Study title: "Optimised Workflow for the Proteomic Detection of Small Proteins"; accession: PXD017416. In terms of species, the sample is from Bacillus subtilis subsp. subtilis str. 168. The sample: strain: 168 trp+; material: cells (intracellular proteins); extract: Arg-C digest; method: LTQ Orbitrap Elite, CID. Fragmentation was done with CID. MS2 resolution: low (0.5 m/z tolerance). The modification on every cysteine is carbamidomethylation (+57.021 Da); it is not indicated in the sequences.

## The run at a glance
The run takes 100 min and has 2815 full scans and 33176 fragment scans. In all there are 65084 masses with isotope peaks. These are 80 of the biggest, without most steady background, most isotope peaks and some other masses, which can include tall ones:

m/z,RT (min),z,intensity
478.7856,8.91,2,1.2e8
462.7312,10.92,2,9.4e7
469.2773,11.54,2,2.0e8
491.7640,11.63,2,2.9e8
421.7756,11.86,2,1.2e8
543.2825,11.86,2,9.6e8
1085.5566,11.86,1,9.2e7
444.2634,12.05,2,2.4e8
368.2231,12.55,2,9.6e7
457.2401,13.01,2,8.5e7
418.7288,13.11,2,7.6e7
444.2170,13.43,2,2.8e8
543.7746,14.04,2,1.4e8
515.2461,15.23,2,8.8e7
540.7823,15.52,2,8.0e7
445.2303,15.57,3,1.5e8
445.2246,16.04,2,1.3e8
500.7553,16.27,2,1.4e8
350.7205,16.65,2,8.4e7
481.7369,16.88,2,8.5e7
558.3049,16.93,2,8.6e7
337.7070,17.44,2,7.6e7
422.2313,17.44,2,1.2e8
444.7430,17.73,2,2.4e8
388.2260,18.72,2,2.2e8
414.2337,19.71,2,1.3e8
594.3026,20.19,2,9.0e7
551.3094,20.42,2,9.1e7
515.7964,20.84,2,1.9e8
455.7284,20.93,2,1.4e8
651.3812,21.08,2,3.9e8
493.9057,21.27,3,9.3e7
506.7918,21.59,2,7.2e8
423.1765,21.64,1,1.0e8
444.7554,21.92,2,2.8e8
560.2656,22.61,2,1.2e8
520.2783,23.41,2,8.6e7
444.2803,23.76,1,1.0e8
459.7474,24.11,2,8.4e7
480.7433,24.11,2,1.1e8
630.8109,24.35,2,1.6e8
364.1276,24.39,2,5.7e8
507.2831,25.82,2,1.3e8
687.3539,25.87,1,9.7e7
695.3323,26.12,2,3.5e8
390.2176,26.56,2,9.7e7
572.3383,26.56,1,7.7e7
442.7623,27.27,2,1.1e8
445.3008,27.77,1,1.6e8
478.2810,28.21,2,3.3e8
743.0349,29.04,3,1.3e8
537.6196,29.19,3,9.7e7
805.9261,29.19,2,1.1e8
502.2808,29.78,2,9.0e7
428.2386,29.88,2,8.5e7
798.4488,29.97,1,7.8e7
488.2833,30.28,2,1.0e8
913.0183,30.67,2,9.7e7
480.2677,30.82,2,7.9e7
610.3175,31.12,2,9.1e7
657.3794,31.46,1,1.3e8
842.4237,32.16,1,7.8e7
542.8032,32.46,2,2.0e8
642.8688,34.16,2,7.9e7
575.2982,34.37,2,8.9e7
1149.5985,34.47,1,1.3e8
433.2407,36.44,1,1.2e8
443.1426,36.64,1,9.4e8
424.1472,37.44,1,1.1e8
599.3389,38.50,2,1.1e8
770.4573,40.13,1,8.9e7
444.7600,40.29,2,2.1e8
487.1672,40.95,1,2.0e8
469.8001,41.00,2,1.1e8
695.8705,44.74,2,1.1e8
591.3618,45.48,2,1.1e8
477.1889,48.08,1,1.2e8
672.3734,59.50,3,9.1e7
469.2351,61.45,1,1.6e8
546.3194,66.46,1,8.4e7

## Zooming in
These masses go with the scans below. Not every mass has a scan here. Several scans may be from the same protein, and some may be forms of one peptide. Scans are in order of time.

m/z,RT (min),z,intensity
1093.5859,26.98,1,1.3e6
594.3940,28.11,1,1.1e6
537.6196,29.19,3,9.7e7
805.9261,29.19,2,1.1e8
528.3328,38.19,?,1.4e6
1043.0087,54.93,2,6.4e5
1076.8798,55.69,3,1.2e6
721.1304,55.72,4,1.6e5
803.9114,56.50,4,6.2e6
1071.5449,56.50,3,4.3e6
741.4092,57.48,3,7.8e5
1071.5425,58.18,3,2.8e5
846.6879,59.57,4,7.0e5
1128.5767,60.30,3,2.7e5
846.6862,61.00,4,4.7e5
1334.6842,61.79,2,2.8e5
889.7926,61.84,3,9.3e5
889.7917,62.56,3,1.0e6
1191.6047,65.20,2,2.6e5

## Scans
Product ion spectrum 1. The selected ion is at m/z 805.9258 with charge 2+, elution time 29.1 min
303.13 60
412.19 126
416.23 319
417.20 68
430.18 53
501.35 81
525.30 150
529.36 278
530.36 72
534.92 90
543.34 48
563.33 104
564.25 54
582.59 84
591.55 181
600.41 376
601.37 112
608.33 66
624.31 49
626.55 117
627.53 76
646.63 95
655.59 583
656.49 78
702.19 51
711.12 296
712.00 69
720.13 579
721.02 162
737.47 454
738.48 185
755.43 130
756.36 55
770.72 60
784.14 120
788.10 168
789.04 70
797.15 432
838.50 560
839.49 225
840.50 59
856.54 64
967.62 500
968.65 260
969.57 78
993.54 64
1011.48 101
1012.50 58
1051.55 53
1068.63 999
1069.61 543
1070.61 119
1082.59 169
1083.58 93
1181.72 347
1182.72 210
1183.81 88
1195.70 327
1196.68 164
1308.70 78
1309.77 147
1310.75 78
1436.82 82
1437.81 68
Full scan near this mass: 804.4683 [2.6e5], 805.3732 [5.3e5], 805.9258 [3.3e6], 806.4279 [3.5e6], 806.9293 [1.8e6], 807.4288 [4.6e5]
Candidate: TAEGALTETHAILQR, probability 99%
Fragment annotation:
303.13 y_2
412.19 b_5-H2O
416.23 y_3
417.20 y_3 iso1
430.18 b_5
525.30 b_6-H2O
529.36 y_4
530.36 y_4 iso1
534.92 y_9++
543.34 b_6
591.55 y_10++
600.41 y_5
601.37 y_5 iso1
646.63 y_12-H2O++
655.59 y_12++
711.12 y_13-H2O++
720.13 y_13++
737.47 y_6
738.48 y_6 iso1
755.43 b_8-H2O or y_14++
797.15 p-H2O++
838.50 y_7
839.49 y_7 iso1
856.54 b_9-H2O
967.62 y_8
968.65 y_8 iso1
993.54 b_10-H2O
1011.48 b_10
1012.50 b_10 iso1
1051.55 y_9-NH3
1068.63 y_9
1069.61 y_9 iso1
1082.59 b_11
1083.58 b_11 iso1
1181.72 y_10
1182.72 y_10 iso1
1195.70 b_12
1196.68 b_12 iso1
1308.70 b_13
1309.77 y_12
1310.75 y_12 iso1
1436.82 b_14
1437.81 b_14 iso1

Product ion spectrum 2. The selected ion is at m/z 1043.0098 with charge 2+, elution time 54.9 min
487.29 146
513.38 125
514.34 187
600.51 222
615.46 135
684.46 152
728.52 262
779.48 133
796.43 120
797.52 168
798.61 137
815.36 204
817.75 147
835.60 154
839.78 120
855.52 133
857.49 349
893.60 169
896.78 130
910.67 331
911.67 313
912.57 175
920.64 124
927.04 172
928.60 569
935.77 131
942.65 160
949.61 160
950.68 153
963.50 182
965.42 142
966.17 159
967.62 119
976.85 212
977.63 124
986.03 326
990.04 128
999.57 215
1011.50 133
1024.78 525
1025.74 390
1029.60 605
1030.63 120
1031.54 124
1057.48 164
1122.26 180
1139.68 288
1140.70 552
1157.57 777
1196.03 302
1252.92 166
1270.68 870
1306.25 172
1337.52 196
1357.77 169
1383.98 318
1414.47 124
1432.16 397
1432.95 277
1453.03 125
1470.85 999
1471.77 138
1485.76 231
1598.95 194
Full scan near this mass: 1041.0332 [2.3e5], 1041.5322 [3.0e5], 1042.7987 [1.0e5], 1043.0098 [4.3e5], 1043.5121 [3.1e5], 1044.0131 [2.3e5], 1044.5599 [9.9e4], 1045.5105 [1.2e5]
Candidate: NSQDGISLIQTAEGALTETH, probability 99%
Fragment annotation:
487.29 y_4
600.51 y_5
615.46 b_6
684.46 b_7-H2O
728.52 y_7
797.52 b_8-H2O
815.36 b_8
857.49 y_8
910.67 b_9-H2O
928.60 y_9 or b_9
942.65 y_18++
986.03 y_19++
1011.50 y_10-H2O
1029.60 y_10
1030.63 y_10 iso1
1139.68 b_11-H2O or y_11-H2O
1140.70 b_11-NH3 or y_11-NH3
1157.57 y_11
1270.68 y_12
1357.77 b_13
1383.98 y_13
1470.85 y_14
1471.77 y_14 iso1
1485.76 b_15
1598.95 b_16

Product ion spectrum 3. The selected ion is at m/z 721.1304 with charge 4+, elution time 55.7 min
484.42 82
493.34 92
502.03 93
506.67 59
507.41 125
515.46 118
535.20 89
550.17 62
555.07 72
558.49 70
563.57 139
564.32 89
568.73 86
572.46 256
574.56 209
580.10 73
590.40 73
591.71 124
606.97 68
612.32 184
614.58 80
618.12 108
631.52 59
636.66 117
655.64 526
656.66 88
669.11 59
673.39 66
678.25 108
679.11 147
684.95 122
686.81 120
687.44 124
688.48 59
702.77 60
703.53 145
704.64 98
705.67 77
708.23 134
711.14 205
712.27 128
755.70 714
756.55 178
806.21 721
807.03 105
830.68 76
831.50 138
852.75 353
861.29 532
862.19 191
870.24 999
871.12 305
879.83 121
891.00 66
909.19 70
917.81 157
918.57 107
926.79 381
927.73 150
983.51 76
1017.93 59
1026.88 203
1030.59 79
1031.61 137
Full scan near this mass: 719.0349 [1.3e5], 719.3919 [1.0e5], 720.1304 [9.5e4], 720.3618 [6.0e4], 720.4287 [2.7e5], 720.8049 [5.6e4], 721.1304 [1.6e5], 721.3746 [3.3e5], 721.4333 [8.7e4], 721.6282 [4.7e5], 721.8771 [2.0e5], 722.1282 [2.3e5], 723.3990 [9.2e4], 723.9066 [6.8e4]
Candidate: SKNSQDGISLIQTAEGALTETHAILQR, probability 85%; or other, probability 15%
Fragment annotation:
484.42 y_8++
572.46 b_11++
655.64 y_12++ or y_18+++
686.81 b_13++
755.70 y_14++
806.21 y_15++
870.24 y_16++
926.79 y_17++
1026.88 y_19++
1030.59 b_10

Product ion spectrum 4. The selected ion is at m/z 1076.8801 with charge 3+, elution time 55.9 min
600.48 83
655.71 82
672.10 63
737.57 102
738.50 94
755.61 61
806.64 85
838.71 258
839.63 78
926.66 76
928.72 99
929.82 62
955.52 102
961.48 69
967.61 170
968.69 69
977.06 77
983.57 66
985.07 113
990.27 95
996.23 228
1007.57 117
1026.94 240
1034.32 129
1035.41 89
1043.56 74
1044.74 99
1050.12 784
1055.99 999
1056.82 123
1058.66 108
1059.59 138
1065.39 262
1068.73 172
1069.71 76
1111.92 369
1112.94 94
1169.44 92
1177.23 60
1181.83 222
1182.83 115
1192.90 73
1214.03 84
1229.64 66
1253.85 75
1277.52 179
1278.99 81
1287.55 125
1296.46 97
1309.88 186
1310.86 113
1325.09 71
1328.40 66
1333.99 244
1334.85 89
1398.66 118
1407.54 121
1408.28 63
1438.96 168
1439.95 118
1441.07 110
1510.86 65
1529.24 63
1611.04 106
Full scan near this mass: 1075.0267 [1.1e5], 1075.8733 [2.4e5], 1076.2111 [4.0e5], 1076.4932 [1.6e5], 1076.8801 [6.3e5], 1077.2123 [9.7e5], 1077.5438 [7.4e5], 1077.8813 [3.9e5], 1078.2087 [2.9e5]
Relative to scan 3, this peptide measures about 347.13 Da heavier. The peaks in common include scan 3's y_14++, y_17++ and y_19++.
Candidate: EM[Oxidation]ASKNSQDGISLIQTAEGALTETHAILQR, probability 99%
Fragment annotation:
600.48 y_5
655.71 y_12++
737.57 y_6
755.61 y_14++
838.71 y_7
839.63 y_7 iso1
926.66 y_17++
961.48 y_27+++
967.61 y_8
968.69 y_8 iso1
985.07 y_28+++
1007.57 b_9
1026.94 y_19++
1034.32 y_29+++
1068.73 y_9
1069.71 y_9 iso1
1111.92 y_21++
1169.44 y_22++
1181.83 y_10
1182.83 y_10 iso1
1309.88 y_12
1310.86 y_12 iso1
1333.99 y_25++
1407.54 b_27++
1438.96 y_13
1439.95 y_13 iso1
1611.04 y_15

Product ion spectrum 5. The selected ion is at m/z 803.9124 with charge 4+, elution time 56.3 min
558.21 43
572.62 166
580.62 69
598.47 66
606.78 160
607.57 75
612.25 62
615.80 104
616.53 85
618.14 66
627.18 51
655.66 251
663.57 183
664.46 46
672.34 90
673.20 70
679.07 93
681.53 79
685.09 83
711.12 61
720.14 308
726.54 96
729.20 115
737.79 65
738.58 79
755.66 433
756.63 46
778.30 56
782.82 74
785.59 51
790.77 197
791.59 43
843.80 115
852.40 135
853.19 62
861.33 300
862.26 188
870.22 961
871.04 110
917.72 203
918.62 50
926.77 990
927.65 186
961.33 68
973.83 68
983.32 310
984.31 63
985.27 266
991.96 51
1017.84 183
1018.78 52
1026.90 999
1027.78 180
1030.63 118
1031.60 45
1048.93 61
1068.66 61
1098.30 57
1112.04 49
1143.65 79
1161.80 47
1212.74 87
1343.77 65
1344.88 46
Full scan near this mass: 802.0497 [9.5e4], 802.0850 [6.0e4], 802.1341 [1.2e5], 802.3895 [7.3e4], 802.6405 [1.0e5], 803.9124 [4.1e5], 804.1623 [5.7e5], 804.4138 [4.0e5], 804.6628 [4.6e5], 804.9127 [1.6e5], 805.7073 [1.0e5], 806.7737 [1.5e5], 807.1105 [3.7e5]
Compared with scan 4, the neutral mass is about 16.00 Da lighter. The peaks in common include scan 4's y_9, y_14++, y_17++ and y_19++.
Candidate: EMASKNSQDGISLIQTAEGALTETHAILQR, probability 90%
Fragment annotation:
655.66 y_12++ or y_18+++
685.09 y_19+++
720.14 y_13++
755.66 y_14++
852.40 b_16++
870.22 y_16++
917.72 y_17-H2O++
926.77 y_17++
983.32 y_18++
1026.90 y_19++
1068.66 y_9

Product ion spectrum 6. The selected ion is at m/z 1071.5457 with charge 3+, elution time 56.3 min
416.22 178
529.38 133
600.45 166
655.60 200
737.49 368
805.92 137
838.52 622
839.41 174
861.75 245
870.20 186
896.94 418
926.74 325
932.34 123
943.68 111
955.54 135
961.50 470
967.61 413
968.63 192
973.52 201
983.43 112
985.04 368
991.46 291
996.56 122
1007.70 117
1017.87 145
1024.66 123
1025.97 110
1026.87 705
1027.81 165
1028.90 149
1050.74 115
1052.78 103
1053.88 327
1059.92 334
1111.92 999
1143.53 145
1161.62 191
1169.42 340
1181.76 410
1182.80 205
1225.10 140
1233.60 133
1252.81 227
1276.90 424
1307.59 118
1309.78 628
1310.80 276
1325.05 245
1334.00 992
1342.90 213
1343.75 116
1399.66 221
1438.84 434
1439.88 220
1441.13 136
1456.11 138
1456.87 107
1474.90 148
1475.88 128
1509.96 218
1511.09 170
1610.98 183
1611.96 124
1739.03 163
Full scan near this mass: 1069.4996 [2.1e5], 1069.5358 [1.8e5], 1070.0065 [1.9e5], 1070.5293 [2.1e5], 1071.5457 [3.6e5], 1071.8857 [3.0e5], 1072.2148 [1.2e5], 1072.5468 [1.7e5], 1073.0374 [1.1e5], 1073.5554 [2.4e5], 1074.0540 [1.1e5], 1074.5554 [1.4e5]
Same neutral mass as scan 5, in a different charge state and at about the same time. Shared peaks include that scan's y_16++, y_17++, y_18++ and y_19++.
Candidate: EMASKNSQDGISLIQTAEGALTETHAILQR, probability 99%
Fragment annotation:
416.22 y_3
529.38 y_4
600.45 y_5
655.60 y_12++
737.49 y_6
805.92 y_15++
838.52 y_7
839.41 y_7 iso1
870.20 y_16++
926.74 y_17++
932.34 y_26+++
943.68 b_18-H2O++
961.50 y_27+++
967.61 y_8
968.63 y_8 iso1
973.52 b_9-H2O
983.43 y_18++
985.04 y_28+++
991.46 b_9
1026.87 y_19++
1050.74 y_9-H2O
1111.92 y_21++
1143.53 b_11-H2O
1161.62 b_11
1169.42 y_22++
1181.76 y_10
1182.80 y_10 iso1
1233.60 y_23++
1252.81 y_11
1276.90 y_24++
1307.59 b_25++
1309.78 y_12
1310.80 y_12 iso1
1334.00 y_25++
1342.90 b_26++
1399.66 b_27++
1438.84 y_13
1439.88 y_13 iso1
1441.13 y_27++
1456.11 b_28++
1474.90 b_14
1475.88 b_14 iso1
1509.96 y_14
1511.09 y_14 iso1
1610.98 y_15
1611.96 y_15 iso1
1739.03 y_16

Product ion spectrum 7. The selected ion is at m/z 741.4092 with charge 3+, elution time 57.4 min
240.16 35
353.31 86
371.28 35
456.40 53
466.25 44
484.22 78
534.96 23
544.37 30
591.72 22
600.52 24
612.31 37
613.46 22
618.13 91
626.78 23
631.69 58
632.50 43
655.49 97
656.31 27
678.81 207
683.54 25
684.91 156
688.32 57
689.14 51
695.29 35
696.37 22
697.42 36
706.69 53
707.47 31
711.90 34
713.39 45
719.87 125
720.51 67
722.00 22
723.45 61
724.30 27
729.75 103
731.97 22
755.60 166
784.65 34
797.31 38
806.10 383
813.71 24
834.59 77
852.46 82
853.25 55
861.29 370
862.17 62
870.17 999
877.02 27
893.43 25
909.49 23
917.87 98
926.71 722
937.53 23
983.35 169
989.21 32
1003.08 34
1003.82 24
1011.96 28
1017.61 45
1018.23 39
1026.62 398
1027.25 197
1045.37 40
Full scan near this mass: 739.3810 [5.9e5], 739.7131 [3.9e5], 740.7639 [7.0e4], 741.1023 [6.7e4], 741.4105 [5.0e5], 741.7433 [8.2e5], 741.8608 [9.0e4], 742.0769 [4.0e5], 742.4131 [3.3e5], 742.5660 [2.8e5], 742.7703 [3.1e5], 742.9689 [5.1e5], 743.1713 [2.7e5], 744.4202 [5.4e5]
Against scan 1, this peptide measures about 611.37 Da heavier. Recurring here: scan 1's y_5, y_12++ and y_13++.
Candidate: GISLIQTAEGALTETHAILQR, probability 99%
Fragment annotation:
240.16 b_3-H2O
353.31 b_4-H2O
371.28 b_4
466.25 b_5-H2O
600.52 y_5
612.31 b_6
618.13 y_17+++ or y_11-H2O++
655.49 y_12++
678.81 y_19-H2O+++
684.91 y_19+++
713.39 b_7
719.87 y_13++
755.60 y_14++
806.10 y_15++
870.17 y_16++
917.87 y_17-H2O++ or y_17-NH3++
926.71 y_17++
983.35 y_18++
1026.62 y_19++

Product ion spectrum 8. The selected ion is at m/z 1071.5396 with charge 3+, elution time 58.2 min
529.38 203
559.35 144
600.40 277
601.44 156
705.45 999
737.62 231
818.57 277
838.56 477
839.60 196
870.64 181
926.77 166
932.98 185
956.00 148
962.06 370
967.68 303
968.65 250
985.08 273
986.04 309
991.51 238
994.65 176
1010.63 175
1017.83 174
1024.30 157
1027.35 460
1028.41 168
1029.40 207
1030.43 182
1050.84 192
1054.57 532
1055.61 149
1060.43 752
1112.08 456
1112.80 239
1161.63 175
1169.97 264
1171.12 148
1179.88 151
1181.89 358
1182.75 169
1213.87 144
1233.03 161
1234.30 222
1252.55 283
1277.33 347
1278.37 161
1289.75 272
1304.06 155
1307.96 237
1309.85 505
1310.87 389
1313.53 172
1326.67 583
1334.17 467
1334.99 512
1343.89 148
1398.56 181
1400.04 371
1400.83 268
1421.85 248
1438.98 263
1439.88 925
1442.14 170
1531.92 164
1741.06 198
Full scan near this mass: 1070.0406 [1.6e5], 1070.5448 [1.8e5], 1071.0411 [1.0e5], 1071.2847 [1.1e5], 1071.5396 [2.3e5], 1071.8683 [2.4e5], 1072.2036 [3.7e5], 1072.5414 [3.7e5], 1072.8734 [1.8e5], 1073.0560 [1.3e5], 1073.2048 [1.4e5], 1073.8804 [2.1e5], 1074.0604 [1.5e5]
The same precursor as scan 6, but 2 min later. Shared peaks include that scan's y_10, y_11, y_12, y_13, y_17++, y_21++, y_25++ and y_28+++.
Candidate: EMASKNSQDGISLIQTAEGALTETHAILQR, probability 90%
Fragment annotation:
529.38 y_4
600.40 y_5
737.62 y_6
838.56 y_7
839.60 y_7 iso1
926.77 y_17++
967.68 y_8
985.08 y_28+++
991.51 b_9
1017.83 y_19-H2O++
1112.08 y_21++
1161.63 b_11
1181.89 y_10
1182.75 y_10 iso1
1252.55 y_11
1309.85 y_12
1310.87 y_12 iso1
1334.17 y_25++
1421.85 y_13-NH3
1438.98 y_13

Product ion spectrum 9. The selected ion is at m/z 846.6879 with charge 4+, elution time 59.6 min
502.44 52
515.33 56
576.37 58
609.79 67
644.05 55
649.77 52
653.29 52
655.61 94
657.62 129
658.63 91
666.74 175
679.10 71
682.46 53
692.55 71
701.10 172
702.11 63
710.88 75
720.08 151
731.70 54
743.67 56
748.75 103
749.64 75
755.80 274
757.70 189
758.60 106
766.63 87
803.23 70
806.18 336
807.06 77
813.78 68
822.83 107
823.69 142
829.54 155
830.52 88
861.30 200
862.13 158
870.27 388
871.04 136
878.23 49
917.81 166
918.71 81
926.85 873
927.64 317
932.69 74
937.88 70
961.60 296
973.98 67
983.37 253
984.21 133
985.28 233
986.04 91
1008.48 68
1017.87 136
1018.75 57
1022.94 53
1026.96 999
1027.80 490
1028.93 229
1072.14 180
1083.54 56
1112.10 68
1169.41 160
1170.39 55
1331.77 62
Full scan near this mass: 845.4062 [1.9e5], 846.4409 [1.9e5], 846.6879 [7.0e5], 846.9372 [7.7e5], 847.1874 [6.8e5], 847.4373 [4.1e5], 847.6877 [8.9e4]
Candidate: GLEMASKNSQDGISLIQ[Deamidated]TAEGALTETHAILQR, probability 45%; or GLEMASKNSQDGISLIQTAEGALTETHAILQ[Deamidated]R, probability 35%; or GLEMASKNSQDGISLIQTAEGALTETHAILQR via the M+1 peak, probability 10%
Fragment annotation for the first candidate:
609.79 b_12++
655.61 y_12++
720.08 y_13++
766.63 b_15++
806.18 y_15++
822.83 b_16++ or y_23+++
870.27 y_16++
926.85 y_17++
937.88 b_18++
961.60 y_27+++
983.37 y_18++
985.28 y_28+++
1026.96 y_19++
1072.14 y_30+++
1083.54 y_20++
1112.10 y_21++
1331.77 b_13

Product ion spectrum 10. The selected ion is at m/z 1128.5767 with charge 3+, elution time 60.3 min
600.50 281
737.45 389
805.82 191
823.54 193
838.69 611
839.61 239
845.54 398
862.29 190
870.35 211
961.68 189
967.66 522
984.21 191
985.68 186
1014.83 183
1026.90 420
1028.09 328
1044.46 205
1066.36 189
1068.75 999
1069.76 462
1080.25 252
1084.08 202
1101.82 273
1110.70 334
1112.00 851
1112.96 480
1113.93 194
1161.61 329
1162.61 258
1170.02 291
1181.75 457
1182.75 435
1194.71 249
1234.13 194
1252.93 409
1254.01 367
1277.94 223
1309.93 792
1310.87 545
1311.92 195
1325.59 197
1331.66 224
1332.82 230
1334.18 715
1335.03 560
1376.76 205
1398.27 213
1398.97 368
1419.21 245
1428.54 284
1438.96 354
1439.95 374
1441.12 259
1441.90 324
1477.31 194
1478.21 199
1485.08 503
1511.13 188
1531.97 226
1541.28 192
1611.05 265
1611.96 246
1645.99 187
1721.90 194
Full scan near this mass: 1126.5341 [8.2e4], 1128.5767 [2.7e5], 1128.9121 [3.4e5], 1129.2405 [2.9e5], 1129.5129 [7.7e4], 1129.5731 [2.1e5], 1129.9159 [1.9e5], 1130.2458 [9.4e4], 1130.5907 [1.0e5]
Against scan 6, the neutral mass is about 171.09 Da heavier. The peaks in common include scan 6's y_8, y_10, y_11, y_12, y_13, y_15, y_25++ and y_27+++. Shifted by that mass, divided by the ion's charge: scan 6's b_26++ to 1428.54 (b_28++ here), b_27++ to 1485.08 (b_29++ here), b_28++ to 1541.28 (b_30++ here).
Candidate: GLEMASKNSQDGISLIQ[Deamidated]TAEGALTETHAILQR, probability 85%; or other, probability 15%
Fragment annotation:
600.50 y_5
737.45 y_6
838.69 y_7
839.61 y_7 iso1
961.68 y_27+++
967.66 y_8
985.68 y_28+++
1068.75 y_9
1069.76 y_9 iso1
1084.08 y_20++
1161.61 b_11
1162.61 b_11 iso1
1170.02 y_22++
1181.75 y_10
1234.13 y_23++
1252.93 y_11
1254.01 y_11 iso1
1309.93 y_12
1310.87 y_12 iso1
1331.66 b_13
1332.82 b_13 iso1
1334.18 y_25++
1398.27 y_26++
1428.54 b_28++
1438.96 y_13
1439.95 y_13 iso1
1441.90 y_27++
1477.31 y_28++
1485.08 b_29++
1531.97 b_15
1541.28 b_30++
1611.05 y_15
1611.96 y_15 iso1

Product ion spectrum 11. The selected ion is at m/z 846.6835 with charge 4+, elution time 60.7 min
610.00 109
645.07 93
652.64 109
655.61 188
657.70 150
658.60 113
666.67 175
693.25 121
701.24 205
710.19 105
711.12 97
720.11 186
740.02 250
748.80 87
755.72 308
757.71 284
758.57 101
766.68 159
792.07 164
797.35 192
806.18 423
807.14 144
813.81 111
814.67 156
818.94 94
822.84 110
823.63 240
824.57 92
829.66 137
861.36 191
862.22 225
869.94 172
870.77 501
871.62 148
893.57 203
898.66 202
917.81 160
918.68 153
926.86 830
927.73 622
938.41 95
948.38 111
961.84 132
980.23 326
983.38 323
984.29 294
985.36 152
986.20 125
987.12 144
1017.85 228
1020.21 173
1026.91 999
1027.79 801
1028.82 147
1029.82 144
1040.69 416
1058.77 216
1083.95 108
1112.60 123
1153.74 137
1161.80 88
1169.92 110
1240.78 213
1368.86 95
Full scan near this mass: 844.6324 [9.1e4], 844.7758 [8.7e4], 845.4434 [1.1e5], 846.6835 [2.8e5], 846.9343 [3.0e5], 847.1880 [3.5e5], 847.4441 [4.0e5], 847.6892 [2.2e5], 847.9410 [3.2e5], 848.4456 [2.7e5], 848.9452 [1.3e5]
Candidate: GLEMASKNSQDGISLIQ[Deamidated]TAEGALTETHAILQR, probability 35%; or GLEMASKNSQDGISLIQTAEGALTETHAILQ[Deamidated]R, probability 35%; or GLEMASKNSQDGISLIQTAEGALTETHAILQR via the M+1 peak, probability 10%; or other, probability 20%
Fragment annotation for the first candidate:
610.00 b_12++
755.72 y_14++
806.18 y_15++
822.84 b_16++ or y_23+++
870.77 y_16++
926.86 y_17++
983.38 y_18++
1026.91 y_19++
1083.95 y_20++
1169.92 y_22++

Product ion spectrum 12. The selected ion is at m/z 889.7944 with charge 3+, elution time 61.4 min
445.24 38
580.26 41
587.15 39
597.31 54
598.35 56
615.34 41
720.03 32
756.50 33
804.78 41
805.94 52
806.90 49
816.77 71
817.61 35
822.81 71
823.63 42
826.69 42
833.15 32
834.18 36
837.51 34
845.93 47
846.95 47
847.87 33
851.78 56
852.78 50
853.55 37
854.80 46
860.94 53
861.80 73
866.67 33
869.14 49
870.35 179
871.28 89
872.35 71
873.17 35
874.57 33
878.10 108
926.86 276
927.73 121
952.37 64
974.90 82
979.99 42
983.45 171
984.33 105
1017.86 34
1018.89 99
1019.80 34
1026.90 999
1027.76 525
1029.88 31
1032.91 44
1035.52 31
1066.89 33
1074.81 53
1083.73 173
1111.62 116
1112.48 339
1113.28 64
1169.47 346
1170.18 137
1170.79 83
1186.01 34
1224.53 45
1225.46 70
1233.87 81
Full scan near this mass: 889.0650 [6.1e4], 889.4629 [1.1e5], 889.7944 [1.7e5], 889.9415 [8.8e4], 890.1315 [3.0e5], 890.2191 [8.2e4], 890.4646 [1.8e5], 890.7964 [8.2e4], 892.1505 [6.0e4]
Compared with scan 10, this peptide measures about 716.35 Da lighter. The peaks in common include that scan's y_20++ and y_23++. Moved by the same mass: that scan's b_11 to 445.24 (b_4 here).
Candidate: NSQDGISLIQ[Deamidated]TAEGALTETHAILQR, probability 70%; or NSQDGISLIQTAEGALTETHAILQ[Deamidated]R, probability 10%; or NSQDGISLIQTAEGALTETHAILQR via the M+1 peak, probability 5%; or other, probability 15%
Fragment annotation for the first candidate:
445.24 b_4
597.31 b_6-H2O
720.03 y_13++
805.94 y_15++
870.35 y_16++
926.86 y_17++
974.90 y_18-H2O++ or y_18-NH3++
983.45 y_18++
1026.90 y_19++
1083.73 y_20++
1112.48 y_21++
1169.47 y_22++
1233.87 y_23++

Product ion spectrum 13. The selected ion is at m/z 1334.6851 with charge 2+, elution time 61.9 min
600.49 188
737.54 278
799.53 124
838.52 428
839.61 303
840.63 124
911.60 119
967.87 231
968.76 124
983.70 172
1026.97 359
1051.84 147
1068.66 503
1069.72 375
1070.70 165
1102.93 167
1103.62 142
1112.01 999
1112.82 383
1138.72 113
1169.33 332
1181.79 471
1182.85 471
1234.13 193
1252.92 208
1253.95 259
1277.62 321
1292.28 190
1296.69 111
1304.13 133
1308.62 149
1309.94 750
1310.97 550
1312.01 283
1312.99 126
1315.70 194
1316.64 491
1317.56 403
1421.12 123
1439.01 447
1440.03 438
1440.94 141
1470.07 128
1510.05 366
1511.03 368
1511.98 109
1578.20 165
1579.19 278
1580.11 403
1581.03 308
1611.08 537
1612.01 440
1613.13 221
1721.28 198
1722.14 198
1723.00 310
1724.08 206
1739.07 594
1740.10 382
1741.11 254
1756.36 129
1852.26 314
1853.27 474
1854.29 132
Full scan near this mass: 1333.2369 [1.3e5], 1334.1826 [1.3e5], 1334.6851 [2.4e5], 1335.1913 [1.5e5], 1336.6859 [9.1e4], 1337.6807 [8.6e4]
Candidate: NSQ[Deamidated]DGISLIQ[Deamidated]TAEGALTETHAILQR, probability 40%; or NSQDGISLIQ[Deamidated]TAEGALTETHAILQR via the M+1 peak, probability 40%; or N[Deamidated]SQDGISLIQTAEGALTETHAILQR via the M+1 peak, probability 10%; or N[Deamidated]SQDGISLIQ[Deamidated]TAEGALTETHAILQR, probability 5%
Fragment annotation for the first candidate:
600.49 y_5
737.54 y_6
799.53 b_8-NH3
838.52 y_7
911.60 b_9-H2O
967.87 y_8
968.76 y_8 iso1
983.70 y_18++
1051.84 y_9-NH3
1068.66 y_9
1069.72 y_9 iso1
1181.79 y_10
1252.92 y_11
1309.94 y_12
1310.97 y_12 iso1
1439.01 y_13
1440.03 y_13 iso1
1510.05 y_14
1511.03 y_14 iso1
1611.08 y_15
1612.01 y_15 iso1
1740.10 y_16
1741.11 y_16 iso1
1853.27 y_17
1854.29 y_17 iso1

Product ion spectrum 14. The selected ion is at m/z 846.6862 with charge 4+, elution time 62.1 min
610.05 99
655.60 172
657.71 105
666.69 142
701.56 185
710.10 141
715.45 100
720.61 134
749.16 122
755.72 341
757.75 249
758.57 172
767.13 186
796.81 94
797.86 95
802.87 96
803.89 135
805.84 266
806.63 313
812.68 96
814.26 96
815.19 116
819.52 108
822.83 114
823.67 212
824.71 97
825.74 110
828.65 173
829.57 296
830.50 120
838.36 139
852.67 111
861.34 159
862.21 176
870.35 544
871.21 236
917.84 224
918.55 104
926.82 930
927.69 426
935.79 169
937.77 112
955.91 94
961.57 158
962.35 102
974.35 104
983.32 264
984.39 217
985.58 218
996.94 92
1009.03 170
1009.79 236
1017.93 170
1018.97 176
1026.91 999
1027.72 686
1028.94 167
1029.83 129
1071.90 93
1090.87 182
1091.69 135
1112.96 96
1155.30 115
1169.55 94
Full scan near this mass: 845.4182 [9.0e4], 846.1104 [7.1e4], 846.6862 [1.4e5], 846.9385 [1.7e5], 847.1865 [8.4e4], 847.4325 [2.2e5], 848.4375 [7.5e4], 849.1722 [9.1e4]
Candidate: GLEMASKNSQDGISLIQ[Deamidated]TAEGALTETHAILQR, probability 35%; or GLEMASKNSQDGISLIQTAEGALTETHAILQR via the M+1 peak, probability 30%; or GLEMASKNSQDGISLIQTAEGALTETHAILQ[Deamidated]R, probability 15%; or other, probability 20%
Fragment annotation for the first candidate:
755.72 y_14++
838.36 y_7
870.35 y_16++
926.82 y_17++
1026.91 y_19++

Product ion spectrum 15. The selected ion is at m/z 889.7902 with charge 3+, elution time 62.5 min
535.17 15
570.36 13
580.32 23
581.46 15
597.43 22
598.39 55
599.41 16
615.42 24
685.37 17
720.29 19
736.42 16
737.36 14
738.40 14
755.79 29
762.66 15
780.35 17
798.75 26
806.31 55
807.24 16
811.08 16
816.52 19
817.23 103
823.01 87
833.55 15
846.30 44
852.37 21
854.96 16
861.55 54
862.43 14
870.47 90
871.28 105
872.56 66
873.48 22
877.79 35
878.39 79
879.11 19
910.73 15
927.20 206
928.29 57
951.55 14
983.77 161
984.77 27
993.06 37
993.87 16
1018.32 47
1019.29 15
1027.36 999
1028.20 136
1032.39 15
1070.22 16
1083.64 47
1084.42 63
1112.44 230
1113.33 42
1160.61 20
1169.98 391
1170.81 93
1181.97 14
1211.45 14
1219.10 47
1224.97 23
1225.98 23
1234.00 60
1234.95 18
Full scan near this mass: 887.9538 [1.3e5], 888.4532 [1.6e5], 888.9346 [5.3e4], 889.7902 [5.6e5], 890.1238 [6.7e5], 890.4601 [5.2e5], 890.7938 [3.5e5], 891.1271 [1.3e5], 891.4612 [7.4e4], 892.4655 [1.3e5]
Against scan 10, the neutral mass is about 716.36 Da lighter. Shared peaks include that scan's y_20++ and y_22++. Moved by the same mass: that scan's b_13 to 615.42 (b_6 here).
Candidate: NSQDGISLIQTAEGALTETHAILQ[Deamidated]R, probability 70%; or NSQDGISLIQ[Deamidated]TAEGALTETHAILQR, probability 5%; or other, probability 25%
Positional isomers that this scan does not fully resolve.
Fragment annotation for the first candidate:
615.42 b_6
823.01 y_23+++
870.47 y_16++
927.20 y_17++
983.77 y_18++
1027.36 y_19++
1083.64 y_20++
1112.44 y_21++
1169.98 y_22++

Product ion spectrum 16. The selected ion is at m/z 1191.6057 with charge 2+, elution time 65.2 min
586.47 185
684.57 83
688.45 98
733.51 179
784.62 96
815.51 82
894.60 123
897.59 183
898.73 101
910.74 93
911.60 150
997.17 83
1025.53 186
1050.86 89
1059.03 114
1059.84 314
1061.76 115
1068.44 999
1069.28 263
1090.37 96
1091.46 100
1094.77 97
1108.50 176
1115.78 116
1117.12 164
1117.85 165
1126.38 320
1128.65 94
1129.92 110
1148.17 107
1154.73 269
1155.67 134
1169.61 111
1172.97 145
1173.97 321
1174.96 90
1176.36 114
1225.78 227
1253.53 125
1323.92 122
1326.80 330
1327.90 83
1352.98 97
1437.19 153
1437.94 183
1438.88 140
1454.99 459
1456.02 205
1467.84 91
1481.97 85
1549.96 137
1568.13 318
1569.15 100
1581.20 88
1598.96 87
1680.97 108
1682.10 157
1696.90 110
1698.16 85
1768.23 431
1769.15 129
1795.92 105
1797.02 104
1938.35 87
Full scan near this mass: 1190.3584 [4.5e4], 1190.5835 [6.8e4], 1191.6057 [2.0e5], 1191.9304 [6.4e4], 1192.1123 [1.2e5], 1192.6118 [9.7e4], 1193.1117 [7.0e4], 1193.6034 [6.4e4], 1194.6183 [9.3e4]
Against scan 2, this peptide measures about 297.19 Da heavier. Recurring here: that scan's b_8 and b_16. Shifted by that mass: that scan's y_4 to 784.62 (y_7 here), y_5 to 897.59 (y_8 here), y_7 to 1025.53 (y_10 here), y_8 to 1154.73 (y_11 here), y_10 to 1326.80 (y_13 here).
Candidate: NSQDGISLIQTAEGALTETHAIL, probability 99%
Fragment annotation:
684.57 b_7-H2O
784.62 y_7
815.51 b_8
897.59 y_8
898.73 y_8 iso1
910.74 b_9-H2O
911.60 b_9-NH3
1025.53 y_10
1091.46 y_21++
1126.38 b_22++
1154.73 y_11
1155.67 y_11 iso1
1225.78 y_12
1326.80 y_13
1327.90 y_13 iso1
1437.94 y_14-NH3
1438.88 y_14-NH3 iso1
1454.99 y_14
1456.02 y_14 iso1
1467.84 b_15-H2O
1549.96 y_15-H2O
1568.13 y_15
1569.15 y_15 iso1
1598.96 b_16
1680.97 y_16
1682.10 b_17-H2O
1768.23 y_17
1769.15 y_17 iso1
1938.35 y_19

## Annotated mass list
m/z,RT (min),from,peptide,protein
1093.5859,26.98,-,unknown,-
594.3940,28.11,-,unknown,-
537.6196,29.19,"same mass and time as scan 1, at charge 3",TAEGALTETHAILQR,hag
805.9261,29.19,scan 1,TAEGALTETHAILQR,hag
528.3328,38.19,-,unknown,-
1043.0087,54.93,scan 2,NSQDGISLIQTAEGALTETH,hag
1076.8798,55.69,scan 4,EM[Oxidation]ASKNSQDGISLIQTAEGALTETHAILQR,hag
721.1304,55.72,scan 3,SKNSQDGISLIQTAEGALTETHAILQR,hag
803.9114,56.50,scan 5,EMASKNSQDGISLIQTAEGALTETHAILQR,hag
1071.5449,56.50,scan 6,EMASKNSQDGISLIQTAEGALTETHAILQR,hag
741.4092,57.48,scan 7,GISLIQTAEGALTETHAILQR,hag
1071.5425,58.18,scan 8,EMASKNSQDGISLIQTAEGALTETHAILQR,hag
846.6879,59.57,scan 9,GLEMASKNSQDGISLIQ[Deamidated]TAEGALTETHAILQR (modification uncertain),hag
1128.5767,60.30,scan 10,GLEMASKNSQDGISLIQ[Deamidated]TAEGALTETHAILQR,hag
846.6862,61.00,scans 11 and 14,GLEMASKNSQDGISLIQ[Deamidated]TAEGALTETHAILQR (modification uncertain),hag
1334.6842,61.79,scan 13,NSQ[Deamidated]DGISLIQ[Deamidated]TAEGALTETHAILQR (modification uncertain),hag
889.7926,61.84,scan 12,NSQDGISLIQ[Deamidated]TAEGALTETHAILQR (modification uncertain),hag
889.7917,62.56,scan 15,NSQDGISLIQTAEGALTETHAILQ[Deamidated]R (uncertain),"hag, if the peptide is right"
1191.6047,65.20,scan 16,NSQDGISLIQTAEGALTETHAIL,hag

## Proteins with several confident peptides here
- Scans 1, 2, 3, 4, 5, 6, 7, 8, 9, 10, 12, 13, 14 and 16: 8 peptides of Flagellin (hag, P02968). These scans cover residues 58-89 of its 304 residues. Scans 11 and 15 may belong here too.